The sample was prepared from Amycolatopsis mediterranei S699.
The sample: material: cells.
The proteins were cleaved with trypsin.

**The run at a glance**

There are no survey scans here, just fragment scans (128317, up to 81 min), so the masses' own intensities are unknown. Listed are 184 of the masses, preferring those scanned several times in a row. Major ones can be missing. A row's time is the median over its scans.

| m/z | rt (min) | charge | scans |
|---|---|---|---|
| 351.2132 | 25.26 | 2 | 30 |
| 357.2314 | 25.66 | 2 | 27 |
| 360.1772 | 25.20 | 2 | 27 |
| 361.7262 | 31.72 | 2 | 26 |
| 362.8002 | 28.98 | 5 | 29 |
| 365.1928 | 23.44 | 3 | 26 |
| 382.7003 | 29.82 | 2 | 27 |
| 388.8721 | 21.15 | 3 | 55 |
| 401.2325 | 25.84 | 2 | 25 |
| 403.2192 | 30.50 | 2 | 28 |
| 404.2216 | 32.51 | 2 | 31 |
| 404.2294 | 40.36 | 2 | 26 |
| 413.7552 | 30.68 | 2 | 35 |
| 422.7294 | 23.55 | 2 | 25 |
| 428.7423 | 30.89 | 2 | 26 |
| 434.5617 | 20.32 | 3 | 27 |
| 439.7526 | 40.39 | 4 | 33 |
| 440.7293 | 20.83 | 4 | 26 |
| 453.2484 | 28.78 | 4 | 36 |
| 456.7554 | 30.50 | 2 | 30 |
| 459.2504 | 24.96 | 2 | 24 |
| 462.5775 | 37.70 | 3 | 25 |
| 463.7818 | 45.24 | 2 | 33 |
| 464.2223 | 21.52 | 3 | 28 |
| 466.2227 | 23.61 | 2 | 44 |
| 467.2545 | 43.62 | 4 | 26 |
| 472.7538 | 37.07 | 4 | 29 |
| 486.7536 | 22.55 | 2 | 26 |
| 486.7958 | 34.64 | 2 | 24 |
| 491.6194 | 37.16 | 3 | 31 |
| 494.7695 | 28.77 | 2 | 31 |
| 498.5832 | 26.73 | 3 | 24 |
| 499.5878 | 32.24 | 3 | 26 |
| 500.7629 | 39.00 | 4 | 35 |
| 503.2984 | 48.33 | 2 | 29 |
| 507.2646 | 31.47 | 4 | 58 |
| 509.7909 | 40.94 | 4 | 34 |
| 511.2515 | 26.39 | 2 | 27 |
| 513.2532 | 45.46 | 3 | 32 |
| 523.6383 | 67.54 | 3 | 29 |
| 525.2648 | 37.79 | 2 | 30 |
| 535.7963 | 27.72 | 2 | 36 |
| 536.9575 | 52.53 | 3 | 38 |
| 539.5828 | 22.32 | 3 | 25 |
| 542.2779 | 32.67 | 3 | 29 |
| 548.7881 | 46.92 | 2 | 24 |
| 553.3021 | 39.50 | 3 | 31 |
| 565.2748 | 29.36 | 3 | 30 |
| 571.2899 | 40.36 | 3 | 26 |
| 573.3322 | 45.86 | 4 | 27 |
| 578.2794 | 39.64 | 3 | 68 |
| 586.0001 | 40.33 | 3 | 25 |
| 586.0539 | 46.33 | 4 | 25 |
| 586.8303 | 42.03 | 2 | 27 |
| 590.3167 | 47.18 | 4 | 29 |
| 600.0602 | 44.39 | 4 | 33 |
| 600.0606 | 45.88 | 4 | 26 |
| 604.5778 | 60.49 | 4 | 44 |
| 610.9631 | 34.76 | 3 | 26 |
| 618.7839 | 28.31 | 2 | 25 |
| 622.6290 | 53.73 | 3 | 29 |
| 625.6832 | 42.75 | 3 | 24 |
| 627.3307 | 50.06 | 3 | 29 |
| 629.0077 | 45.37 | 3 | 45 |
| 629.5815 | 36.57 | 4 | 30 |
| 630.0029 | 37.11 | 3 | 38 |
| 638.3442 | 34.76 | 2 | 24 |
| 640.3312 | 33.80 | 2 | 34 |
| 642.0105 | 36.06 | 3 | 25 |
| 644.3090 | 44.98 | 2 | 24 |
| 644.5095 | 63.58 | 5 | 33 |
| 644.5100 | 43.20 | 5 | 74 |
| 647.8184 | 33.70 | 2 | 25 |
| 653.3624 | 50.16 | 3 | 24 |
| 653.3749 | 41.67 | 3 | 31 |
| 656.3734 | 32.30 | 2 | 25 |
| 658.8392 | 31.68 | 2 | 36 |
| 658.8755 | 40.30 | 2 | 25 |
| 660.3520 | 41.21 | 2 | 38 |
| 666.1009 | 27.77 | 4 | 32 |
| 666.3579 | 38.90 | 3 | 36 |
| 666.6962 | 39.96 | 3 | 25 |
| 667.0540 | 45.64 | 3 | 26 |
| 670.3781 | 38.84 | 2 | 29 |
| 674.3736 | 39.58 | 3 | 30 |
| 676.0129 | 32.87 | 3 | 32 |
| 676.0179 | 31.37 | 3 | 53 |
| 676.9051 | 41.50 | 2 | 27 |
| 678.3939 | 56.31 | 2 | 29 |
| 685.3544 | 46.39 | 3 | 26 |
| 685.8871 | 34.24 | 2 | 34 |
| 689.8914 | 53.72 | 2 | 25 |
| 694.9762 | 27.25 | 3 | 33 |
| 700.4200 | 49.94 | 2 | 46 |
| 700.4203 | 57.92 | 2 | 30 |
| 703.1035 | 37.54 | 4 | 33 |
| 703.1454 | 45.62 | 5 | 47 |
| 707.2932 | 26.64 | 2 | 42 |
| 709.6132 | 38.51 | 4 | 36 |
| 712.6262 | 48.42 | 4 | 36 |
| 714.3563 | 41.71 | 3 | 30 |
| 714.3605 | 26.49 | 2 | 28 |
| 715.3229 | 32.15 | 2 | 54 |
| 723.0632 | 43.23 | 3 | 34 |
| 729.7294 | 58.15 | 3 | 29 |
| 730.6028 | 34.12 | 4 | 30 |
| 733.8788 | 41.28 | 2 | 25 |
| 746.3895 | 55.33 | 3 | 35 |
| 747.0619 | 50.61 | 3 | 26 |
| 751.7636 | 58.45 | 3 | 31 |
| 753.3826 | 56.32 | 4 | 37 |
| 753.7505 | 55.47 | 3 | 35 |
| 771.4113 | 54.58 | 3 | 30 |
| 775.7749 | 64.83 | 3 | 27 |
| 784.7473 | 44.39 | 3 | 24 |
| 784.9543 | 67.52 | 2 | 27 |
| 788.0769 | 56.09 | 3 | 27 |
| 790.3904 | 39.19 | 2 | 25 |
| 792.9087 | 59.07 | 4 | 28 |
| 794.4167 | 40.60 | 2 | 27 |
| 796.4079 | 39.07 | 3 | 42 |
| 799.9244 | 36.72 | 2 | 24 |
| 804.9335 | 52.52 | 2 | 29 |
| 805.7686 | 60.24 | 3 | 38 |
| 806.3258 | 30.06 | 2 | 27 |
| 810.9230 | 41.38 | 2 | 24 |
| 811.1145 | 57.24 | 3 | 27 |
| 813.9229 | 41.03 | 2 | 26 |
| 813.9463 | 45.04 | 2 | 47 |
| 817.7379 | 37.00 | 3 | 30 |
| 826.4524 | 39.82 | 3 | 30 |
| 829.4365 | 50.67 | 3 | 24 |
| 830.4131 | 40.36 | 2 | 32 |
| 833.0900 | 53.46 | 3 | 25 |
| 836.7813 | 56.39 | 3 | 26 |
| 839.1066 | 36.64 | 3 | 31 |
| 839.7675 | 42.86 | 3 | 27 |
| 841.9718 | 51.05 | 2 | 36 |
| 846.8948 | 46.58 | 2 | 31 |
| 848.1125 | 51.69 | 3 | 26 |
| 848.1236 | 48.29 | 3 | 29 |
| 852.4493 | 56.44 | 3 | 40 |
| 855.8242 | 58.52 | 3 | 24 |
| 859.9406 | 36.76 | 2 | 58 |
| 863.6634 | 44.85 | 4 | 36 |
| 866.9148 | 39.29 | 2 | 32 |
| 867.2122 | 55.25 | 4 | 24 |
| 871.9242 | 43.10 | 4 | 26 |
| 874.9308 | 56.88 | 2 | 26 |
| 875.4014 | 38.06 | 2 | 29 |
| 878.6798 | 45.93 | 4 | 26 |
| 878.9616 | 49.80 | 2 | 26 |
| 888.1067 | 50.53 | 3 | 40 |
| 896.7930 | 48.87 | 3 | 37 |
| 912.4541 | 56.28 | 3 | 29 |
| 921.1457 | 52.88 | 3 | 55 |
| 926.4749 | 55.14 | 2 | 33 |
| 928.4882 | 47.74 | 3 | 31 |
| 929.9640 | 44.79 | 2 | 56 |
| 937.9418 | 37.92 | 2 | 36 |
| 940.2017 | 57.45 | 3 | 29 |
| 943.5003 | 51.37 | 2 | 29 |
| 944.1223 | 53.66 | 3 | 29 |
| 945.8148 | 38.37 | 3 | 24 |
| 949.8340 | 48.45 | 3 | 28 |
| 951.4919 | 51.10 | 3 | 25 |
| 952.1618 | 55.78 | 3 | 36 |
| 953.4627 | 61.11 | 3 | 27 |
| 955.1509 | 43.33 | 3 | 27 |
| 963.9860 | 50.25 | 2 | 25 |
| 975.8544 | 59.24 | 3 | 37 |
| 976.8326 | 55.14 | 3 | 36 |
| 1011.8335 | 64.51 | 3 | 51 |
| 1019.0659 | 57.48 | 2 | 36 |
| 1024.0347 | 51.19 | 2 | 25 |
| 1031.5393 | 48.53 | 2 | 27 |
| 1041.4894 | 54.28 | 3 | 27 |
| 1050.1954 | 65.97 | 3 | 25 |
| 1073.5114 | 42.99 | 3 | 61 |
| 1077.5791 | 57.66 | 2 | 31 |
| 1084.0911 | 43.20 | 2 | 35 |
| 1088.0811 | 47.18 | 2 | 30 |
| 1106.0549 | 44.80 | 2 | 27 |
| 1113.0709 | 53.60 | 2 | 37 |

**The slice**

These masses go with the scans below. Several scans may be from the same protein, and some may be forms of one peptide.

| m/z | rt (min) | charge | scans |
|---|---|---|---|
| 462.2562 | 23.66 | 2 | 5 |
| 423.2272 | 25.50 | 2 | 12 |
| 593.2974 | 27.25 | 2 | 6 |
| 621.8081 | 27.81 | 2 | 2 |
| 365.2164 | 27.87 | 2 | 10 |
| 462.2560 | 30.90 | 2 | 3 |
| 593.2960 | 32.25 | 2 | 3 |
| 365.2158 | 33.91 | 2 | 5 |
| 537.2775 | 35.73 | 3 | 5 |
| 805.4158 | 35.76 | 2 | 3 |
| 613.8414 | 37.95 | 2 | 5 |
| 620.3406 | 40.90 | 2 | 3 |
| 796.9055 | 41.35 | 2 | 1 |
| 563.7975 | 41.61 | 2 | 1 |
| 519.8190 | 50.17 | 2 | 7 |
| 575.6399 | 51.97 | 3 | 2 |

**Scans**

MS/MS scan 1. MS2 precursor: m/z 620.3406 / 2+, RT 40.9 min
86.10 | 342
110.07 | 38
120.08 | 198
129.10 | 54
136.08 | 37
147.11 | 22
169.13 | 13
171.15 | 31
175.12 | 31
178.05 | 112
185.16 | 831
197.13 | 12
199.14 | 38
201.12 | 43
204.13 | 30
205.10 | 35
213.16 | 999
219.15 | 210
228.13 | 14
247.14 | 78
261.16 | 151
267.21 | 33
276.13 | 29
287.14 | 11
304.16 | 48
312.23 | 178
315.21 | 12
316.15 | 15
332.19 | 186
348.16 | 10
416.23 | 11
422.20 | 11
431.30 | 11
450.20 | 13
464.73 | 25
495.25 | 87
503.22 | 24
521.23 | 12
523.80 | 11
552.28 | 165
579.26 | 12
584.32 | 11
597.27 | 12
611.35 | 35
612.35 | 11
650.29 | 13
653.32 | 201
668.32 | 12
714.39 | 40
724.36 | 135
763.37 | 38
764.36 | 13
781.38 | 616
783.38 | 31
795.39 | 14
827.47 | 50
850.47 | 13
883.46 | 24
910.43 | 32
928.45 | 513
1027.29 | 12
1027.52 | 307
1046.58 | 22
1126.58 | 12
Identified fragments: 213.16 [b2] | 185.16 [a2] | 781.38 [y9] | 928.45 [y10] | 86.10 [imm. L/I] | 1027.52 [y11] | 219.15 [int(VF-CO)] | 653.32 [y7] | 120.08 [imm. F] | 332.19 [y4] | 312.23 [b3] | 552.28 [y6] | 261.16 [y3] | 724.36 [y8] | 495.25 [y5] | 247.14 [int(VF)] | 129.10 [y1-H2O] | 304.16 [int(VFG)] | 199.14 [int(VV)] | 763.37 [y9-H2O] | 136.08 [imm. Y] | 205.10 [int(FG)] | 910.43 [y10-H2O] | 171.15 [int(VV-CO)] | 204.13 [y2] | 276.13 [int(FGA)] | 464.73 [y10^2] | 147.11 [y1] | 764.36 [y9-NH3] | 1126.58 [y12] | 287.14 [int(GATG)]
Peptide candidates: {"LVVFGATGYAGGK": "99%"}
From: NAD-dependent epimerase/dehydratase (RAM_42305, A0A9R0P5X8)

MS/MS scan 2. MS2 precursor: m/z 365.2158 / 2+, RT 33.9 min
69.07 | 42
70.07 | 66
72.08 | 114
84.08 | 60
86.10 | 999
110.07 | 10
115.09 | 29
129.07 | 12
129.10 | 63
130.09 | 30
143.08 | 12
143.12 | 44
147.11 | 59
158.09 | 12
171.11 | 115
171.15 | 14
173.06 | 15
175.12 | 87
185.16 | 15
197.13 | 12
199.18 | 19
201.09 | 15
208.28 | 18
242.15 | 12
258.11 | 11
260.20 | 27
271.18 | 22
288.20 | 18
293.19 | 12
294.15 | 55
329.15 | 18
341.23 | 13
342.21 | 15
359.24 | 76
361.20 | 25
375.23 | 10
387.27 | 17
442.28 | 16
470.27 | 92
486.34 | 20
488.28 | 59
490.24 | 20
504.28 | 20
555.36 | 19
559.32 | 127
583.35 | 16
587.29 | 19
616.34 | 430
Identified fragments: 86.10 [imm. L/I] | 616.34 [y6] | 559.32 [y5] | 171.11 [b2] | 470.27 [y4-H2O] | 175.12 [y1] | 359.24 [y3] | 488.28 [y4] | 143.12 [a2] | 271.18 [y2-NH3] | 288.20 [y2] | 329.15 [int(GAEA)] | 342.21 [y3-NH3] | 201.09 [int(AE)] | 341.23 [y3-H2O] | 242.15 [b3] | 129.07 [int(GA)] | 158.09 [y1-NH3] | 258.11 [int(GAE)]
Peptide candidates: {"IGAEALR": "99%"}
From: NAD-dependent epimerase/dehydratase (RAM_42305, A0A9R0P5X8)

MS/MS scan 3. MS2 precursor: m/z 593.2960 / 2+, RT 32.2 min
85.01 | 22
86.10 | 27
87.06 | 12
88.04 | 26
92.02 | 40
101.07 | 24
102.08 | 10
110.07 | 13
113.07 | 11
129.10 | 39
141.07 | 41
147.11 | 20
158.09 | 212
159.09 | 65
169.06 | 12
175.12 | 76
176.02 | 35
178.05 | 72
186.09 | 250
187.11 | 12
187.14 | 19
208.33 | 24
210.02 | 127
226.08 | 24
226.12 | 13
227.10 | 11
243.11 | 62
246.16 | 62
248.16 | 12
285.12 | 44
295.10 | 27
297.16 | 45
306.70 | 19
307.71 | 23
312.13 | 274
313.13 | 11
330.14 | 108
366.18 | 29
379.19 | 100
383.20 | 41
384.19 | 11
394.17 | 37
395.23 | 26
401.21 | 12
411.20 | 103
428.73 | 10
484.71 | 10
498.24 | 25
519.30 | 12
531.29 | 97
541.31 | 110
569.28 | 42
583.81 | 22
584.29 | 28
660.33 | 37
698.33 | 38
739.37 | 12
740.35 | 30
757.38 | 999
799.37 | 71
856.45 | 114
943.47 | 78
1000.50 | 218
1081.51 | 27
Identified fragments: 757.38 [y7] | 312.13 [b4-H2O] | 186.09 [b2] | 1000.50 [y10] | 158.09 [a2] | 856.45 [y8] | 330.14 [b4] | 411.20 [b5-H2O] | 379.19 [y7^2] | 531.29 [y5] | 943.47 [y9] | 175.12 [y1] | 243.11 [b3] | 246.16 [y2] | 660.33 [y6] | 740.35 [y7-NH3] | 584.29 [precursor-H2O^2] | 226.08 [b3-NH3] | 187.11 [int(SV)] | 739.37 [y7-H2O] | 87.06 [a1] | 169.06 [b2-NH3] | 227.10 [int(PE)] | 428.73 [y8^2]
Peptide candidates: {"NAGSVPEGVEAR": "99%"}
From: NAD-dependent epimerase/dehydratase (RAM_42305, A0A9R0P5X8)

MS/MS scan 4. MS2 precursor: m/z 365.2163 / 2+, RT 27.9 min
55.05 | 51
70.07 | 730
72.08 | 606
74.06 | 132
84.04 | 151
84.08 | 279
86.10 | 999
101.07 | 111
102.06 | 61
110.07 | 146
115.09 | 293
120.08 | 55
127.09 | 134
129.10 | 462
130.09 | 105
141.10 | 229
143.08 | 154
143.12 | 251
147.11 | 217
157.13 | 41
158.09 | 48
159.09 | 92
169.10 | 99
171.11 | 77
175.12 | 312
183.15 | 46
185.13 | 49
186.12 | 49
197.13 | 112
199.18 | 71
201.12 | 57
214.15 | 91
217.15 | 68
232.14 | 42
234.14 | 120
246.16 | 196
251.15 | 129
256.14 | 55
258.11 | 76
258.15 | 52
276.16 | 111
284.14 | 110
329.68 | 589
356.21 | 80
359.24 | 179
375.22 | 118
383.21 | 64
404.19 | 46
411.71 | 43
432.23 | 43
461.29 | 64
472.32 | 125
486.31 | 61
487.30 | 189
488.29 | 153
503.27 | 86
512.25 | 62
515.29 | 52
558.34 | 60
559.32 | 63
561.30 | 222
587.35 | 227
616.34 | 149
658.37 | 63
The same precursor as scan 2, but 6 min earlier. The peaks in common include scan 2's b2, y1, y3, y4, y5 and y6.
Identified fragments: 86.10 [imm. L/I] | 175.12 [y1] | 143.12 [a2] | 359.24 [y3] | 488.29 [y4] | 84.04 [imm. E-H2O] | 616.34 [y6] | 214.15 [a3] | 356.21 [precursor-H2O^2] | 171.11 [b2] | 258.11 [int(GAE)] | 559.32 [y5] | 102.06 [imm. E] | 158.09 [y1-NH3]
Peptide candidates: {"IGAEALR": "85%", "AADLIAR": "5%"}
From: NAD-dependent epimerase/dehydratase (RAM_42305, A0A9R0P5X8)

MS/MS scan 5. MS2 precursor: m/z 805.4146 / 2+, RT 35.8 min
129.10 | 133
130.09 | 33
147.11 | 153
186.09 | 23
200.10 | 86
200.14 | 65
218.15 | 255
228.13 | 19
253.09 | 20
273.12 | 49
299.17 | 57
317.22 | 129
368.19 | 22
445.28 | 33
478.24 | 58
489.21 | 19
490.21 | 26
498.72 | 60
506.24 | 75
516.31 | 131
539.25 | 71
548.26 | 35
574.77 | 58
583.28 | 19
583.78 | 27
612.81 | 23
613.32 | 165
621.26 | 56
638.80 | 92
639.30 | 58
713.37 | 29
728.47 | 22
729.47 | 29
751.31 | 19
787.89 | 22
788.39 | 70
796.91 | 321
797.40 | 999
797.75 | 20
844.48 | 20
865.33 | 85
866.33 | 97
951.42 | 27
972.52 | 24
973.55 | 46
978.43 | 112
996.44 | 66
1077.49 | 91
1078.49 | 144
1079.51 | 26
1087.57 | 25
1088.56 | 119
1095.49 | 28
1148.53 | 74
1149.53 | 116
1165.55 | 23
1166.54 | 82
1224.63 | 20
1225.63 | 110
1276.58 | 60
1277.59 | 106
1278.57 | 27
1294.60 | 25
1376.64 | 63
Identified fragments: 796.91 [precursor-NH3^2] | 218.15 [y2] | 147.11 [y1] | 129.10 [y1-H2O] | 516.31 [y5] | 317.22 [y3] | 978.43 [b9-NH3] | 638.80 [b12-NH3^2] | 1077.49 [b10-NH3] | 200.10 [int(AQ)] | 865.33 [b8-NH3] | 506.24 [b5-NH3] | 1148.53 [b11-NH3] | 539.25 [b10-NH3^2] | 200.14 [y2-H2O] | 1276.58 [b12-NH3] | 574.77 [b11-NH3^2] | 299.17 [int(VAQ)] | 621.26 [b6-NH3] | 273.12 [b3] | 445.28 [y4] | 130.09 [y1-NH3] | 583.78 [b11^2+i] | 1087.57 [y10] | 972.52 [y9] | 612.81 [y11^2] | 186.09 [b2] | 1165.55 [b11] | 728.47 [y7] | 368.19 [b4-H2O] | 1224.63 [y11] | 228.13 [int(QV)] | 583.28 [b11^2]
Peptide candidates: {"QGSLHDEDLVAQVAK": "99%"}
From: NAD-dependent epimerase/dehydratase (RAM_42305, A0A9R0P5X8)

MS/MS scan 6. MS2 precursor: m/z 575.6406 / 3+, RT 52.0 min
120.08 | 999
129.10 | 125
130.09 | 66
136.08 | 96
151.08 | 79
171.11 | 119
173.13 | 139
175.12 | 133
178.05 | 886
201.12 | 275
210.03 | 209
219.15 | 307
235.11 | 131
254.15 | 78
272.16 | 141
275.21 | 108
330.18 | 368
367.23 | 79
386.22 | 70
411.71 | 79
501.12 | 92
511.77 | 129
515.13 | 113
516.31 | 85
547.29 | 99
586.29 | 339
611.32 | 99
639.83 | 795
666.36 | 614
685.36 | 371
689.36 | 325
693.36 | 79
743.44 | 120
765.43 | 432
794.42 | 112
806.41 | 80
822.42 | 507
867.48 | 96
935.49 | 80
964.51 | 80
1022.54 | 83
Identified fragments: 120.08 [imm. F] | 639.83 [y14^2] | 822.42 [y8] | 685.36 [y7] | 330.18 [b3-H2O] | 586.29 [y6] | 689.36 [y15^2] | 201.12 [b2] | 272.16 [int(ASL)] | 173.13 [a2] | 175.12 [y1] | 235.11 [int(SF)] | 511.77 [y10^2] | 171.11 [int(VA)] | 611.32 [y13^2] | 547.29 [y11^2] | 1022.54 [y10] | 806.41 [y17^2] | 935.49 [y9] | 411.71 [y8^2] | 254.15 [int(ASL-H2O)] | 386.22 [y4]
Peptide candidates: {"LSFVGGAASLHVAEGGPR": "99%"}
From: NAD-dependent epimerase/dehydratase (RAM_42305, A0A9R0P5X8)

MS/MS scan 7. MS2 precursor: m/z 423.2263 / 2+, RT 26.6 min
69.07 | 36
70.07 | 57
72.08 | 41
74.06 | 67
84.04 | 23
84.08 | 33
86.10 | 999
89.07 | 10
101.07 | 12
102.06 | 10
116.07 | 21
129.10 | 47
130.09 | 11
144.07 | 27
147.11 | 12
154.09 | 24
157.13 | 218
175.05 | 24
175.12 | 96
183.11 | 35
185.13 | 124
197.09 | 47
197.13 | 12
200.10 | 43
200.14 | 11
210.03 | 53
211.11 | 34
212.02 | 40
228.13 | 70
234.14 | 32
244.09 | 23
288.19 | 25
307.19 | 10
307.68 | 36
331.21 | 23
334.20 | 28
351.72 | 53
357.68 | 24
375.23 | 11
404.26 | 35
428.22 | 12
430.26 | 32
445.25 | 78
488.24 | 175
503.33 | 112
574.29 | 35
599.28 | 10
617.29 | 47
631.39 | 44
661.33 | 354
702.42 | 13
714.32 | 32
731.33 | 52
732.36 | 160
Identified fragments: 86.10 [imm. L/I] | 661.33 [y6] | 157.13 [a2] | 732.36 [y7] | 185.13 [b2] | 175.12 [y1] | 445.25 [y4] | 72.08 [imm. V] | 574.29 [y5] | 357.68 [y7-H2O^2] | 84.04 [imm. E-H2O] | 244.09 [int(EN)] | 331.21 [y3] | 428.22 [y4-NH3] | 102.06 [imm. E]
Peptide candidates: {"IASENGVR": "99%"}
From: NAD-dependent epimerase/dehydratase (RAM_42305, A0A9R0P5X8)

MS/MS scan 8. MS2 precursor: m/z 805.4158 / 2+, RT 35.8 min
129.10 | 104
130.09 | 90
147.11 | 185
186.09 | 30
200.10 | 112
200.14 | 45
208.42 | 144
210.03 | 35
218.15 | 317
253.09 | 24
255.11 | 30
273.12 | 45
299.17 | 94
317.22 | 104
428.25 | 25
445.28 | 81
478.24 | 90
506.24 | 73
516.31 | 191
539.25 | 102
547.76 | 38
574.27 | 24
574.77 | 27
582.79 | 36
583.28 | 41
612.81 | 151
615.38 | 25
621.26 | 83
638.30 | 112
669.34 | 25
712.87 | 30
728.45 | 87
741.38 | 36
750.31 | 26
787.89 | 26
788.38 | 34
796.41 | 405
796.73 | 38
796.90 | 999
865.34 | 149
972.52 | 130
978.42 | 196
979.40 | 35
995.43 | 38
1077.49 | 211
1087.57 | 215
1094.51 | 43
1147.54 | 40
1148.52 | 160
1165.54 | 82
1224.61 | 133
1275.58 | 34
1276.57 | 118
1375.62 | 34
Same precursor as scan 5 and at about the same time. Recurring here: that scan's y2, y3, y4, y5, y9, y10, y11 and y11^2.
Identified fragments: 796.90 [precursor-NH3^2] | 796.41 [precursor-H2O^2] | 218.15 [y2] | 1087.57 [y10] | 1077.49 [b10-NH3] | 978.42 [b9-NH3] | 516.31 [y5] | 147.11 [y1] | 1148.52 [b11-NH3] | 612.81 [y11^2] | 865.34 [b8-NH3] | 1224.61 [y11] | 972.52 [y9] | 1276.57 [b12-NH3] | 200.10 [int(AQ)] | 638.30 [b6] | 129.10 [y1-H2O] | 317.22 [y3] | 539.25 [b10-NH3^2] | 299.17 [int(VAQ)] | 130.09 [y1-NH3] | 728.45 [y7] | 621.26 [b6-NH3] | 1165.54 [b11] | 445.28 [y4] | 506.24 [b5-NH3] | 273.12 [b3] | 200.14 [y2-H2O] | 1094.51 [b10] | 583.28 [b11^2] | 1147.54 [b11-H2O] | 995.43 [b9] | 547.76 [b10^2] | 741.38 [y14^2] | 1375.62 [b13-NH3] | 1275.58 [b12-H2O] | 712.87 [y13^2] | 186.09 [b2] | 255.11 [b3-H2O] | 574.77 [b11-NH3^2] | 750.31 [b7-NH3] | 615.38 [y6] | 428.25 [y4-NH3] | 669.34 [y12^2] | 574.27 [b11-H2O^2] | 253.09 [int(HD)]
Peptide candidates: {"QGSLHDEDLVAQVAK": "99%"}
From: NAD-dependent epimerase/dehydratase (RAM_42305, A0A9R0P5X8)

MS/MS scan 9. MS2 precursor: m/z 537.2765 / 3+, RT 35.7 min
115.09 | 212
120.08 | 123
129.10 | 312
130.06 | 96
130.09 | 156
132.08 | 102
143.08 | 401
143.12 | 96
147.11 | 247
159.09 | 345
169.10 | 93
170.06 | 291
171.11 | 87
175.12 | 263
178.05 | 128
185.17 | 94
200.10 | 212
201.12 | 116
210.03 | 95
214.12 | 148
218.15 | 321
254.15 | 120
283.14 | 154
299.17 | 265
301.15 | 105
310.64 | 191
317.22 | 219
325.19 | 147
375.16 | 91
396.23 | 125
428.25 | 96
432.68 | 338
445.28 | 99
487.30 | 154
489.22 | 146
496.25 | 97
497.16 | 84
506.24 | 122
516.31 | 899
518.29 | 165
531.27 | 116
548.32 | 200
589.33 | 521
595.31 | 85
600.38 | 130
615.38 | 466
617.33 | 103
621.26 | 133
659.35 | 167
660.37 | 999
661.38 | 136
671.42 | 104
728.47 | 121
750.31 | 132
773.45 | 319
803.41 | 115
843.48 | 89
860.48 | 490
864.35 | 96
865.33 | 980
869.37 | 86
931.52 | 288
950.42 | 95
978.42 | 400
The same neutral mass as scan 5, in a different charge state and at about the same time. Shared peaks include scan 5's y1, y2, y3, y4, y5 and y7.
Identified fragments: 865.33 [b8-NH3] | 516.31 [y5] | 615.38 [y6] | 978.42 [b9-NH3] | 432.68 [b8-H2O^2] | 218.15 [y2] | 129.10 [y1-H2O] | 299.17 [int(VAQ)] | 147.11 [y1] | 317.22 [y3] | 200.10 [int(AQ)] | 310.64 [b6-H2O^2] | 130.09 [y1-NH3] | 489.22 [b9-H2O^2] | 621.26 [b6-NH3] | 750.31 [b7-NH3] | 506.24 [b5-NH3] | 728.47 [y7] | 201.12 [y2-NH3] | 531.27 [precursor-H2O^3] | 445.28 [y4] | 864.35 [b8-H2O] | 143.12 [int(VA-CO)] | 428.25 [y4-NH3] | 375.16 [b7-H2O^2] | 171.11 [int(VA)] | 497.16 [int(HDED)]
Peptide candidates: {"QGSLHDEDLVAQVAK": "99%"}
From: NAD-dependent epimerase/dehydratase (RAM_42305, A0A9R0P5X8)
Looks chimeric with: AAASLAAEITR [z=2] - 143.08 [b2] | 175.12 [y1] | 214.12 [b3] | 301.15 [b4] | 518.29 [y4] | 589.33 [y5] | 660.37 [y6] | 773.45 [y7] | 860.48 [y8] | 931.52 [y9]

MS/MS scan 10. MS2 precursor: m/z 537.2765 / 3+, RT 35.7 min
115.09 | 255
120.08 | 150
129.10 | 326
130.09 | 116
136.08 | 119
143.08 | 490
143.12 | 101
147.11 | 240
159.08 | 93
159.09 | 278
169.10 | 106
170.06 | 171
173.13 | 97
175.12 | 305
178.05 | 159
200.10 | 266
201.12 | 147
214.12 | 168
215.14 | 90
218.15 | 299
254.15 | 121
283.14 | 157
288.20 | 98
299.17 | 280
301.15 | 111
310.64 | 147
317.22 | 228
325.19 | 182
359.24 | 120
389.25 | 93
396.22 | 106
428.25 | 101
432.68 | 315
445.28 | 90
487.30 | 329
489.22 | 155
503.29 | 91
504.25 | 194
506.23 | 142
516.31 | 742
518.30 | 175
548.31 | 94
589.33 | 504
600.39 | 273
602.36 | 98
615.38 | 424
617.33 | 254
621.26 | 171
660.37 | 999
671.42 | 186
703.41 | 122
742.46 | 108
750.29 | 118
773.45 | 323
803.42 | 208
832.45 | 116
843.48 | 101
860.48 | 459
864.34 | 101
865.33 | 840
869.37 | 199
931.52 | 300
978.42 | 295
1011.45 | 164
The same precursor as scan 9 and at about the same time. Shared peaks include scan 9's y1, y2, y3, y4, y5 and y6.
Identified fragments: 865.33 [b8-NH3] | 516.31 [y5] | 615.38 [y6] | 129.10 [y1-H2O] | 432.68 [b8-H2O^2] | 218.15 [y2] | 978.42 [b9-NH3] | 299.17 [int(VAQ)] | 147.11 [y1] | 317.22 [y3] | 621.26 [b6-NH3] | 489.22 [b9-H2O^2] | 201.12 [y2-NH3] | 310.64 [b6-H2O^2] | 506.23 [b5-NH3] | 750.29 [b7-NH3] | 130.09 [y1-NH3] | 864.34 [b8-H2O] | 428.25 [y4-NH3] | 843.48 [y8] | 445.28 [y4]
Peptide candidates: {"QGSLHDEDLVAQVAK": "99%"}
From: NAD-dependent epimerase/dehydratase (RAM_42305, A0A9R0P5X8)
Looks chimeric with: AAASLAAEITR [z=2] - 143.08 [b2] | 175.12 [y1] | 214.12 [b3] | 301.15 [b4] | 389.25 [y3] | 589.33 [y5] | 660.37 [y6] | 773.45 [y7] | 860.48 [y8] | 931.52 [y9]

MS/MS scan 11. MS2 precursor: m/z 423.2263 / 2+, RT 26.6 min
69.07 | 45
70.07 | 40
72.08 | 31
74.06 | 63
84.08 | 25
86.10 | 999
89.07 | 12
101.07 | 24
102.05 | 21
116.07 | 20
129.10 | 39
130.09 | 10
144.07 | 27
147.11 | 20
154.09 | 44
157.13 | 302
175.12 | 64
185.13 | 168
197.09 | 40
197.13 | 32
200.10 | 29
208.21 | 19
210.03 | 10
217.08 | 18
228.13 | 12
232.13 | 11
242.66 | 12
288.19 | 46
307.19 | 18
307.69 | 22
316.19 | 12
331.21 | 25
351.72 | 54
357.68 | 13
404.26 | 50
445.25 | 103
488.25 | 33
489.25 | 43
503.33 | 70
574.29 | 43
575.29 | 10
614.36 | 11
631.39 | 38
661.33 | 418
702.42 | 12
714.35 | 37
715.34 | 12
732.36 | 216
The same precursor as scan 7 and at about the same time. The peaks in common include that scan's b2, y1, y3, y4, y5, y6 and y7.
Identified fragments: 86.10 [imm. L/I] | 661.33 [y6] | 157.13 [a2] | 732.36 [y7] | 185.13 [b2] | 445.25 [y4] | 175.12 [y1] | 574.29 [y5] | 714.35 [y7-H2O] | 72.08 [imm. V] | 331.21 [y3] | 102.05 [imm. E] | 217.08 [int(SE)] | 357.68 [y7-H2O^2] | 715.34 [y7-NH3]
Peptide candidates: {"IASENGVR": "99%"}
From: NAD-dependent epimerase/dehydratase (RAM_42305, A0A9R0P5X8)

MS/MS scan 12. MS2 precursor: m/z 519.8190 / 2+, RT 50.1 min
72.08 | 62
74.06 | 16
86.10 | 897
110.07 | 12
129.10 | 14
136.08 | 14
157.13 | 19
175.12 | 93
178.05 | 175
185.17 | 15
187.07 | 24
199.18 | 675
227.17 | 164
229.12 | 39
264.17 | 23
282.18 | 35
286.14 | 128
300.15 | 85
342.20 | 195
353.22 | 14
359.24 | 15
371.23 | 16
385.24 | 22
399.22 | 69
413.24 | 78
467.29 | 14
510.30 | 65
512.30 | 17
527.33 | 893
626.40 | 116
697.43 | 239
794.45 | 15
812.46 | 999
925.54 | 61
Identified fragments: 812.46 [y8] | 86.10 [imm. L/I] | 527.33 [y5] | 199.18 [a2] | 697.43 [y7] | 342.20 [b3] | 227.17 [b2] | 286.14 [int(DAV)] | 626.40 [y6] | 175.12 [y1] | 300.15 [int(IDA)] | 413.24 [b4] | 399.22 [int(IDAV)] | 510.30 [y5-NH3] | 72.08 [imm. V] | 925.54 [y9] | 229.12 [int(ID)] | 282.18 [int(PAL)] | 187.07 [int(DA)] | 264.17 [y5^2] | 385.24 [a4] | 512.30 [b5] | 359.24 [y3] | 794.45 [y8-H2O] | 353.22 [int(PALA)]
Peptide candidates: {"LIDAVPALAR": "99%"}
From: NAD-dependent epimerase/dehydratase (RAM_42305, A0A9R0P5X8)

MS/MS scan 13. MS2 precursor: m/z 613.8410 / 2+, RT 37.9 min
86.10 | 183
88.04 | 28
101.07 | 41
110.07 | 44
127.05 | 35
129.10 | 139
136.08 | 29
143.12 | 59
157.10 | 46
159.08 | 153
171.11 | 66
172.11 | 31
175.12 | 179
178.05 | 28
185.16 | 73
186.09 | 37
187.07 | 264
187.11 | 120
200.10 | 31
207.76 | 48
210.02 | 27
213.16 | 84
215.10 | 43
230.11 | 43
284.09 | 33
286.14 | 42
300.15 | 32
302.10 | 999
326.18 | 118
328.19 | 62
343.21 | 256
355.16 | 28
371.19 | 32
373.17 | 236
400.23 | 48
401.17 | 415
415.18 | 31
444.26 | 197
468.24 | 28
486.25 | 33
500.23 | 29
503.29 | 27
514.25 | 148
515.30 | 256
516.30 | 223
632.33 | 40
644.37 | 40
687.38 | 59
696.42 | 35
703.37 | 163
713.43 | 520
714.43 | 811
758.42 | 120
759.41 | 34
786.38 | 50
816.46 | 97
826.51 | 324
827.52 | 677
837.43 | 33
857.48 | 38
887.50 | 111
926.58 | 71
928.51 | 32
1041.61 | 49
Identified fragments: 302.10 [b3] | 713.43 [y7] | 401.17 [b4] | 826.51 [y8] | 187.07 [b2] | 343.21 [y3] | 373.17 [a4] | 444.26 [y4] | 86.10 [imm. L/I] | 175.12 [y1] | 159.08 [a2] | 514.25 [b5] | 187.11 [int(DV-CO)] | 326.18 [y3-NH3] | 213.16 [int(VI)] | 185.16 [int(VI-CO)] | 328.19 [int(DVI)] | 215.10 [int(DV)] | 286.14 [int(ADV)] | 486.25 [a5] | 284.09 [b3-H2O] | 88.04 [a1]
Peptide candidates: {"DADVIVVATPAR": "99%"}
From: NAD-dependent epimerase/dehydratase (RAM_42305, A0A9R0P5X8)
Looks chimeric with: VAEAVAAAEAVAR [z=2] - 171.11 [b2] | 300.15 [b3] | 371.19 [b4] | 687.38 [y7] | 758.42 [y8] | 857.48 [y9]

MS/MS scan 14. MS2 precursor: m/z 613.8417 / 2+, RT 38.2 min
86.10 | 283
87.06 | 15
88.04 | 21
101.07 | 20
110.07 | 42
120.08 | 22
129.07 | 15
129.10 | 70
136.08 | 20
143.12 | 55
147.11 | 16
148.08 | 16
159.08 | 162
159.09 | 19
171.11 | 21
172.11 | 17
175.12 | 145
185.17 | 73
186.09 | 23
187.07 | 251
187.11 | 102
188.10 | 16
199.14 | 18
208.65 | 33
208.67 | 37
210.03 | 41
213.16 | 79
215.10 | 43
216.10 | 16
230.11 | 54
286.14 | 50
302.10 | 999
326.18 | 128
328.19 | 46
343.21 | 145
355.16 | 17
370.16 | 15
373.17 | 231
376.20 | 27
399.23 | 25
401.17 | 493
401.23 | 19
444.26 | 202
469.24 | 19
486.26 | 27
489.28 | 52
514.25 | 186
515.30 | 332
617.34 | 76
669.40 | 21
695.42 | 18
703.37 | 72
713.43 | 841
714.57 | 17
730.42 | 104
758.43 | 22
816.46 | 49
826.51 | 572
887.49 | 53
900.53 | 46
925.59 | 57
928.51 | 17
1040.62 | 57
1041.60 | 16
The same precursor as scan 13 and at about the same time. The peaks in common include scan 13's b3, b4, b5, y1, y3, y4, y7 and y8.
Identified fragments: 302.10 [b3] | 713.43 [y7] | 826.51 [y8] | 401.17 [b4] | 515.30 [y5] | 86.10 [imm. L/I] | 187.07 [b2] | 373.17 [a4] | 444.26 [y4] | 514.25 [b5] | 159.08 [a2] | 175.12 [y1] | 343.21 [y3] | 326.18 [y3-NH3] | 187.11 [int(DV-CO)] | 213.16 [int(VI)] | 185.17 [int(VI-CO)] | 925.59 [y9] | 1040.62 [y10] | 143.12 [int(VA-CO)] | 286.14 [int(ADV)] | 215.10 [int(DV)] | 486.26 [a5] | 171.11 [int(VA)] | 88.04 [a1] | 199.14 [int(VV)] | 695.42 [y7-H2O]
Peptide candidates: {"DADVIVVATPAR": "99%"}
From: NAD-dependent epimerase/dehydratase (RAM_42305, A0A9R0P5X8)

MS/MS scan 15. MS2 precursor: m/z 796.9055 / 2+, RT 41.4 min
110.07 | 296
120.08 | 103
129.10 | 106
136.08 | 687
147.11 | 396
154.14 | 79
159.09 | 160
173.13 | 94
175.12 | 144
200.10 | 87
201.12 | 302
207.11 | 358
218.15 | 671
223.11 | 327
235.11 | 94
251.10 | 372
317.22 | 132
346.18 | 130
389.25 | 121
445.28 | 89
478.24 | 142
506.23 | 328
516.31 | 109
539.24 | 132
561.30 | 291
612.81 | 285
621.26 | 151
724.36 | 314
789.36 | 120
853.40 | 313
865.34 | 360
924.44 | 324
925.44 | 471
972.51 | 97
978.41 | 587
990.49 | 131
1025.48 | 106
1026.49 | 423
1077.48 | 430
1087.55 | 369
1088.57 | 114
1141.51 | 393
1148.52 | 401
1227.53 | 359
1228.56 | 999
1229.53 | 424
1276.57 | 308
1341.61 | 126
Relative to scan 9, this peptide measures about 17.01 Da lighter. Shared peaks include scan 9's y1, y2, y3, y4 and y5.
Identified fragments: 218.15 [y2] | 978.41 [b9] | 1077.48 [b10] | 1148.52 [b11] | 147.11 [y1] | 1087.55 [y10] | 865.34 [b8] | 506.23 [b5] | 1276.57 [b12] | 201.12 [y2-NH3] | 110.07 [imm. H] | 612.81 [y11^2] | 621.26 [b6] | 478.24 [a5] | 539.24 [b10^2] | 317.22 [y3] | 516.31 [y5] | 129.10 [y1-H2O] | 445.28 [y4] | 200.10 [int(AQ)]
Peptide candidates: {"(-17.03)-QGSLHDEDLVAQVAK": "90%"}
From: NAD-dependent epimerase/dehydratase (RAM_42305, A0A9R0P5X8)
Looks chimeric with: YSISDTAEYGDLTR [z=2] - 175.12 [y1] | 251.10 [b2] | 389.25 [y3] | 561.30 [y5] | 724.36 [y6] | 853.40 [y7] | 924.44 [y8]

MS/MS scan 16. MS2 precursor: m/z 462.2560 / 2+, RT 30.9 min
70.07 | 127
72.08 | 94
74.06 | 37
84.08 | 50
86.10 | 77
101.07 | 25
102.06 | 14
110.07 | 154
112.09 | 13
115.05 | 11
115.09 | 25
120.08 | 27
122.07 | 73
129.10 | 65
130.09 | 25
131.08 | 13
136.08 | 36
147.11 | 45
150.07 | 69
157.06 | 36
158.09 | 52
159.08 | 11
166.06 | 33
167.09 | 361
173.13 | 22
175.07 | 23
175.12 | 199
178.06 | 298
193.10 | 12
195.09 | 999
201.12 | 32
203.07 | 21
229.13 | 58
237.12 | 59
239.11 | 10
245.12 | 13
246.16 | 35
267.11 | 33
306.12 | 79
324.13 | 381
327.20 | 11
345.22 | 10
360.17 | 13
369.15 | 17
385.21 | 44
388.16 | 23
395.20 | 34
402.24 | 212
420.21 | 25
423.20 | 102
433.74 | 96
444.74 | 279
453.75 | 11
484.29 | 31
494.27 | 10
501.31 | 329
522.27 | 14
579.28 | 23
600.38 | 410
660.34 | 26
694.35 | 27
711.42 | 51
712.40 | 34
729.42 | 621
Identified fragments: 195.09 [b2] | 729.42 [y7] | 600.38 [y6] | 324.13 [b3] | 167.09 [a2] | 501.31 [y5] | 402.24 [y4] | 175.12 [y1] | 110.07 [imm. H] | 423.20 [b4] | 433.74 [y8^2] | 72.08 [imm. V] | 306.12 [b3-H2O] | 229.13 [y2-NH3] | 158.09 [y1-NH3] | 711.42 [y7-H2O] | 385.21 [y4-NH3] | 246.16 [y2] | 712.40 [y7-NH3] | 395.20 [a4] | 267.11 [int(HE)] | 484.29 [y5-NH3] | 579.28 [b6] | 522.27 [b5] | 102.06 [imm. E] | 112.09 [imm. R-NH3] | 327.20 [int(VGVA)] | 345.22 [y3] | 239.11 [int(HE-CO)] | 494.27 [a5]
Peptide candidates: {"GHEVVGVAR": "99%"}
From: NAD-dependent epimerase/dehydratase (RAM_42305, A0A9R0P5X8)

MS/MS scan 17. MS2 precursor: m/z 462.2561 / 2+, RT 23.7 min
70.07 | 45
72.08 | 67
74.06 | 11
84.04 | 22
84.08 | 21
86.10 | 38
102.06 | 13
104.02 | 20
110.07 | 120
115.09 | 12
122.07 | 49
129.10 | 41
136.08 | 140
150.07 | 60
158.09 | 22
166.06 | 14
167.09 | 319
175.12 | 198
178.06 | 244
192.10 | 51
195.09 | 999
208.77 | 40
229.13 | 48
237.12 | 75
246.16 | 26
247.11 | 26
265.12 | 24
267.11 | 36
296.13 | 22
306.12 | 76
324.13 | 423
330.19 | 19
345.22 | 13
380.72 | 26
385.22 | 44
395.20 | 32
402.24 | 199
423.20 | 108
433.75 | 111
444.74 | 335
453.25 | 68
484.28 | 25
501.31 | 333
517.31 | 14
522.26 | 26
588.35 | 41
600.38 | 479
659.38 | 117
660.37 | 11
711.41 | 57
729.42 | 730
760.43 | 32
The same precursor as scan 16, but 7 min earlier. The peaks in common include that scan's y1, y2, y3, y4, y5, y6, y7 and y8^2.
Identified fragments: 195.09 [b2] | 729.42 [y7] | 600.38 [y6] | 324.13 [b3] | 501.31 [y5] | 167.09 [a2] | 402.24 [y4] | 175.12 [y1] | 110.07 [imm. H] | 433.75 [y8^2] | 423.20 [b4] | 306.12 [b3-H2O] | 453.25 [precursor-H2O^2] | 72.08 [imm. V] | 711.41 [y7-H2O] | 229.13 [y2-NH3] | 385.22 [y4-NH3] | 267.11 [int(HE)] | 395.20 [a4] | 246.16 [y2] | 522.26 [b5] | 484.28 [y5-NH3] | 158.09 [y1-NH3] | 296.13 [a3] | 84.04 [imm. E-H2O] | 345.22 [y3] | 102.06 [imm. E]
Peptide candidates: {"GHEVVGVAR": "99%"}
From: NAD-dependent epimerase/dehydratase (RAM_42305, A0A9R0P5X8)

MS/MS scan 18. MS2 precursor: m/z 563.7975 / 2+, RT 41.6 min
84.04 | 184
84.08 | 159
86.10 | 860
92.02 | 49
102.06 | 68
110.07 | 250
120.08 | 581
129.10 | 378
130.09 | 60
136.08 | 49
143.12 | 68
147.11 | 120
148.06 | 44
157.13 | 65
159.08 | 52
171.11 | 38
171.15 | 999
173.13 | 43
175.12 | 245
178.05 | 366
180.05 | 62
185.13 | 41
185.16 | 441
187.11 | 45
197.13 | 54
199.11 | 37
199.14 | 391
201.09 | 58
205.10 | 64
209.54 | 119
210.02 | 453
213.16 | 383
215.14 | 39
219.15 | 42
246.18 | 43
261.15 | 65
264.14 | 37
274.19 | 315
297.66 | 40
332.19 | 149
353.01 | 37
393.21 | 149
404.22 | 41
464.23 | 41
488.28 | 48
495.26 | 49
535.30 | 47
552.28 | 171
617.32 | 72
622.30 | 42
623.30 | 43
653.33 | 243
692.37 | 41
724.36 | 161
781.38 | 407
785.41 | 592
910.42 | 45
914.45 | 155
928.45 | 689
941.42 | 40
Against scan 1, the neutral mass is about 113.09 Da lighter. Recurring here: that scan's y3, y4, y5, y6, y7, y8, y9 and y10. Shifted by that mass: that scan's b3 to 199.14 (b2 here).
Identified fragments: 171.15 [a2] | 928.45 [y10] | 120.08 [imm. F] | 781.38 [y9] | 199.14 [b2] | 129.10 [y1-H2O] | 653.33 [y7] | 552.28 [y6] | 724.36 [y8] | 84.08 [imm. K-NH3] | 332.19 [y4] | 147.11 [y1] | 261.15 [y3] | 130.09 [y1-NH3] | 495.26 [y5] | 136.08 [imm. Y] | 187.11 [y2-NH3]
Peptide candidates: {"VVFGATGYAGGK": "99%"}
From: NAD-dependent epimerase/dehydratase (RAM_42305, A0A9R0P5X8)

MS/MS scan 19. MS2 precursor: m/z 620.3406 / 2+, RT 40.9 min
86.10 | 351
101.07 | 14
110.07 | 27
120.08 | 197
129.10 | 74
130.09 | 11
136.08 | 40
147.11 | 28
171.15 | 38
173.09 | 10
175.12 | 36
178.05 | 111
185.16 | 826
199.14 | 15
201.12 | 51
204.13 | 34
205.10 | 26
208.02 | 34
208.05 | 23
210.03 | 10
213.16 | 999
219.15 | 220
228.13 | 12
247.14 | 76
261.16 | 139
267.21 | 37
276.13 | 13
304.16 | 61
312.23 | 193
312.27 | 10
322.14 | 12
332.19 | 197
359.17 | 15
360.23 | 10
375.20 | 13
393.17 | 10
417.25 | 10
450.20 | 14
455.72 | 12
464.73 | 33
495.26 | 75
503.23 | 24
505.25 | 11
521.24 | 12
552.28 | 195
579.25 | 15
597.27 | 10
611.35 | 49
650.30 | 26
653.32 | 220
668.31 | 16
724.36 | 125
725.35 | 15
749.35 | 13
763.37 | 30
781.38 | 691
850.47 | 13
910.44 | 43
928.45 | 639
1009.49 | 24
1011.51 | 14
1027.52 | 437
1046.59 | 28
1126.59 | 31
Same precursor as scan 1 and at about the same time. Shared peaks include scan 1's y6, y7, y8, y9, y10, y10^2, y11 and y12.
Identified fragments: 213.16 [b2] | 185.16 [a2] | 781.38 [y9] | 928.45 [y10] | 1027.52 [y11] | 86.10 [imm. L/I] | 219.15 [int(VF-CO)] | 653.32 [y7] | 120.08 [imm. F] | 332.19 [y4] | 552.28 [y6] | 312.23 [b3] | 261.16 [y3] | 724.36 [y8] | 247.14 [int(VF)] | 495.26 [y5] | 129.10 [y1-H2O] | 304.16 [int(VFG)] | 910.44 [y10-H2O] | 136.08 [imm. Y] | 171.15 [int(VV-CO)] | 204.13 [y2] | 464.73 [y10^2] | 1126.59 [y12] | 763.37 [y9-H2O] | 147.11 [y1] | 205.10 [int(FG)] | 199.14 [int(VV)] | 276.13 [int(FGA)] | 375.20 [int(VFGA)] | 322.14 [int(TGY)] | 455.72 [y10-H2O^2] | 130.09 [y1-NH3] | 173.09 [int(AT)] | 393.17 [int(ATGY)]
Peptide candidates: {"LVVFGATGYAGGK": "99%"}
From: NAD-dependent epimerase/dehydratase (RAM_42305, A0A9R0P5X8)

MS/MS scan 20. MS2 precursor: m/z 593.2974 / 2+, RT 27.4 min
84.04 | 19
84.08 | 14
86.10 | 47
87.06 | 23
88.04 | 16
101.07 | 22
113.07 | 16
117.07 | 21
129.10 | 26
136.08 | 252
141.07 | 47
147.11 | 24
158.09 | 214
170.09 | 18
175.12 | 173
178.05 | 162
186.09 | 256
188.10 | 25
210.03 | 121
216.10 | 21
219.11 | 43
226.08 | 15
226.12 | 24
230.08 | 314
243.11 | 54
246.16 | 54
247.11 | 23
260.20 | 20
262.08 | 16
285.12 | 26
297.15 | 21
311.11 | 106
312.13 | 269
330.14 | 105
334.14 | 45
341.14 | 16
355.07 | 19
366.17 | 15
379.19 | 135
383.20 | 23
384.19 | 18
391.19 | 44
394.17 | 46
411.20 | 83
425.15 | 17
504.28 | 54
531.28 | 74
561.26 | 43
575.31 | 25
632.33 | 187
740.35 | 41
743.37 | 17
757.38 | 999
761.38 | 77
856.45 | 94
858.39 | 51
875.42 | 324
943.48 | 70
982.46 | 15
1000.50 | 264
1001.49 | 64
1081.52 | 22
The same precursor as scan 3, but 5 min earlier. Shared peaks include that scan's y1, y2, y5, y7, y7^2, y8, y9 and y10.
Identified fragments: 757.38 [y7] | 312.13 [b4-H2O] | 1000.50 [y10] | 186.09 [b2] | 158.09 [a2] | 175.12 [y1] | 379.19 [y7^2] | 330.14 [b4] | 856.45 [y8] | 411.20 [b5-H2O] | 531.28 [y5] | 943.48 [y9] | 246.16 [y2] | 243.11 [b3] | 740.35 [y7-NH3] | 87.06 [a1] | 216.10 [int(AGS)] | 84.04 [imm. E-H2O] | 226.08 [b3-NH3]
Peptide candidates: {"NAGSVPEGVEAR": "99%"}
From: NAD-dependent epimerase/dehydratase (RAM_42305, A0A9R0P5X8)

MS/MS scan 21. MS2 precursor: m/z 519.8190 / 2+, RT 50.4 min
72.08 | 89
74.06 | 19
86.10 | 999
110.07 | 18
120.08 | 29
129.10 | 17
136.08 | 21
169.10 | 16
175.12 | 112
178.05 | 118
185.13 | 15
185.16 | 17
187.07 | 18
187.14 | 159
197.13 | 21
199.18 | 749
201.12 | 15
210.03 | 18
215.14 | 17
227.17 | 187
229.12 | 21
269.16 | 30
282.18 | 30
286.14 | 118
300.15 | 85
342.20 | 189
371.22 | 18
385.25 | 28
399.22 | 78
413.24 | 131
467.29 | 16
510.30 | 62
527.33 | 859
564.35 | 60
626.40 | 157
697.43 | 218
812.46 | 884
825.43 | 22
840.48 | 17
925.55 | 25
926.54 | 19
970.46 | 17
The same precursor as scan 12 and at about the same time. Shared peaks include that scan's b2, b3, b4, y1, y5, y6, y7 and y8.
Identified fragments: 86.10 [imm. L/I] | 812.46 [y8] | 527.33 [y5] | 199.18 [a2] | 697.43 [y7] | 342.20 [b3] | 227.17 [b2] | 626.40 [y6] | 413.24 [b4] | 286.14 [int(DAV)] | 175.12 [y1] | 72.08 [imm. V] | 300.15 [int(IDA)] | 399.22 [int(IDAV)] | 510.30 [y5-NH3] | 282.18 [int(PAL)] | 385.25 [a4] | 197.13 [int(VP)] | 229.12 [int(ID)] | 187.07 [int(DA)] | 169.10 [int(PA)] | 185.13 [int(AL)] | 201.12 [int(ID-CO)]
Peptide candidates: {"LIDAVPALAR": "99%"}
From: NAD-dependent epimerase/dehydratase (RAM_42305, A0A9R0P5X8)

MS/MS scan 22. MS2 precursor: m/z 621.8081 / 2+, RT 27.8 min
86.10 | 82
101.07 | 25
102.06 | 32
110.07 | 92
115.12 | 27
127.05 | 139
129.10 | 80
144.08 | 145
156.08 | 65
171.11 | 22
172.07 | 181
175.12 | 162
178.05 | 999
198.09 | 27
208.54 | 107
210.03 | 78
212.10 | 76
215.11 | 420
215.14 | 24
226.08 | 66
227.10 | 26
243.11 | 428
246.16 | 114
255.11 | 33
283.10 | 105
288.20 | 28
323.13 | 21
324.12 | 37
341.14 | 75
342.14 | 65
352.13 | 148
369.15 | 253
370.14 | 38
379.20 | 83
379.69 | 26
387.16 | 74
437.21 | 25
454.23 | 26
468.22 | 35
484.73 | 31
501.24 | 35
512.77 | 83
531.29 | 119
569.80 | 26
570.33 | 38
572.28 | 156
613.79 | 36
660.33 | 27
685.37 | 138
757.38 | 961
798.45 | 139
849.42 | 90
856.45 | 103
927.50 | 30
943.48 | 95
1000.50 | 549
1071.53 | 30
Against scan 20, this peptide measures about 57.02 Da heavier. Recurring here: that scan's y1, y2, y5, y7, y7^2, y8, y9 and y10. Shifted by that mass: scan 20's b2 to 243.11, b4 to 387.16.
Identified fragments: 757.38 [y7] | 1000.50 [y10] | 243.11 [b2] | 215.11 [a2] | 369.15 [b4-H2O] | 172.07 [b1] | 175.12 [y1] | 144.08 [a1] | 531.29 [y5] | 246.16 [y2] | 283.10 [b3-NH3] | 856.45 [y8] | 943.48 [y9] | 379.20 [y7^2] | 387.16 [b4] | 226.08 [b2-NH3] | 370.14 [b4-NH3] | 468.22 [b5-H2O] | 102.06 [imm. E] | 660.33 [y6] | 227.10 [int(PE)]
Peptide candidates: {"(+57.02)-NAGSVPEGVEAR": "70%"}
From: NAD-dependent epimerase/dehydratase (RAM_42305, A0A9R0P5X8), if the peptide is right

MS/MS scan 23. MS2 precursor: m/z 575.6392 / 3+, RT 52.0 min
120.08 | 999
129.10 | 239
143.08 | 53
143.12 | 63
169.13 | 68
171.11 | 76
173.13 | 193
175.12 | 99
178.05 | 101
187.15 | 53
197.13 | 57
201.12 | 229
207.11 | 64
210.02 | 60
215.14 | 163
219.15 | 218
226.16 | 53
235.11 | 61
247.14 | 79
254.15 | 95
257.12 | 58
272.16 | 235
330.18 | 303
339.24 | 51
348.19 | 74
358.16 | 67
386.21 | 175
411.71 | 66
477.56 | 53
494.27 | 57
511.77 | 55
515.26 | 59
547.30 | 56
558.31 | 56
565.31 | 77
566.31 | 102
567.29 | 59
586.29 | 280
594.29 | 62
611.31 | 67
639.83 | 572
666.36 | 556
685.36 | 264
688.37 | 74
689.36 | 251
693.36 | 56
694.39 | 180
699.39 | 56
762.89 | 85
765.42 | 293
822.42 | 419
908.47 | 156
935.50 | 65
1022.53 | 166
Same precursor as scan 6 and at about the same time. The peaks in common include that scan's y8, y8^2, y9, y10, y10^2, y13^2, y14^2 and y15^2.
Identified fragments: 120.08 [imm. F] | 639.83 [y14^2] | 822.42 [y8] | 330.18 [b3-H2O] | 586.29 [y6] | 685.36 [y7] | 689.36 [y15^2] | 201.12 [b2] | 219.15 [int(FV-CO)] | 173.13 [a2] | 386.21 [y4] | 1022.53 [y10] | 175.12 [y1] | 762.89 [y16^2] | 247.14 [int(FV)] | 348.19 [b3] | 611.31 [y13^2] | 411.71 [y8^2] | 935.50 [y9] | 207.11 [int(SF-CO)] | 235.11 [int(SF)] | 515.26 [y5] | 257.12 [int(GGAA)] | 511.77 [y10^2] | 143.08 [int(AA)]
Peptide candidates: {"LSFVGGAASLHVAEGGPR": "99%"}
From: NAD-dependent epimerase/dehydratase (RAM_42305, A0A9R0P5X8)
Looks chimeric with: LGTLVTAATFR [z=2] - 171.11 [b2] | 494.27 [y4] | 565.31 [y5] | 666.36 [y6] | 765.42 [y7]

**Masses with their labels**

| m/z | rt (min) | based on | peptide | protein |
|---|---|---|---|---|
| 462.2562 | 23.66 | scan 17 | GHEVVGVAR | NAD-dependent epimerase/dehydratase (A0A9R0P5X8) |
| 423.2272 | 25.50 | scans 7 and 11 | IASENGVR | NAD-dependent epimerase/dehydratase (A0A9R0P5X8) |
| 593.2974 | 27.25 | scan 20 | NAGSVPEGVEAR | NAD-dependent epimerase/dehydratase (A0A9R0P5X8) |
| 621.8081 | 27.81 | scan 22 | (+57.02)-NAGSVPEGVEAR (uncertain) | NAD-dependent epimerase/dehydratase (A0A9R0P5X8), if the peptide is right |
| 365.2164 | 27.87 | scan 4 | IGAEALR | NAD-dependent epimerase/dehydratase (A0A9R0P5X8) |
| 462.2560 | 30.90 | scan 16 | GHEVVGVAR | NAD-dependent epimerase/dehydratase (A0A9R0P5X8) |
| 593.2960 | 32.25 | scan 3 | NAGSVPEGVEAR | NAD-dependent epimerase/dehydratase (A0A9R0P5X8) |
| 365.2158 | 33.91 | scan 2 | IGAEALR | NAD-dependent epimerase/dehydratase (A0A9R0P5X8) |
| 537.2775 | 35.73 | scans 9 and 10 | QGSLHDEDLVAQVAK | NAD-dependent epimerase/dehydratase (A0A9R0P5X8) |
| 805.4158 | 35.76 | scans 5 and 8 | QGSLHDEDLVAQVAK | NAD-dependent epimerase/dehydratase (A0A9R0P5X8) |
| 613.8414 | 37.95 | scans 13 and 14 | DADVIVVATPAR | NAD-dependent epimerase/dehydratase (A0A9R0P5X8) |
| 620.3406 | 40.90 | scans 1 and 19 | LVVFGATGYAGGK | NAD-dependent epimerase/dehydratase (A0A9R0P5X8) |
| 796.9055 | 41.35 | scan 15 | (-17.03)-QGSLHDEDLVAQVAK | NAD-dependent epimerase/dehydratase (A0A9R0P5X8) |
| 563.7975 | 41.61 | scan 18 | VVFGATGYAGGK | NAD-dependent epimerase/dehydratase (A0A9R0P5X8) |
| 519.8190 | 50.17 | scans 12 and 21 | LIDAVPALAR | NAD-dependent epimerase/dehydratase (A0A9R0P5X8) |
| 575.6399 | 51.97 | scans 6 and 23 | LSFVGGAASLHVAEGGPR | NAD-dependent epimerase/dehydratase (A0A9R0P5X8) |

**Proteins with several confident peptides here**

- Scans 1, 2, 3, 4, 5, 6, 7, 8, 9, 10, 11, 12, 13, 14, 15, 16, 17, 18, 19, 20, 21 and 23: 10 peptides of NAD-dependent epimerase/dehydratase (RAM_42305, A0A9R0P5X8). These scans cover residues 4-23, 25-72 and 79-114 of its 213 residues. Scan 22 may belong here too.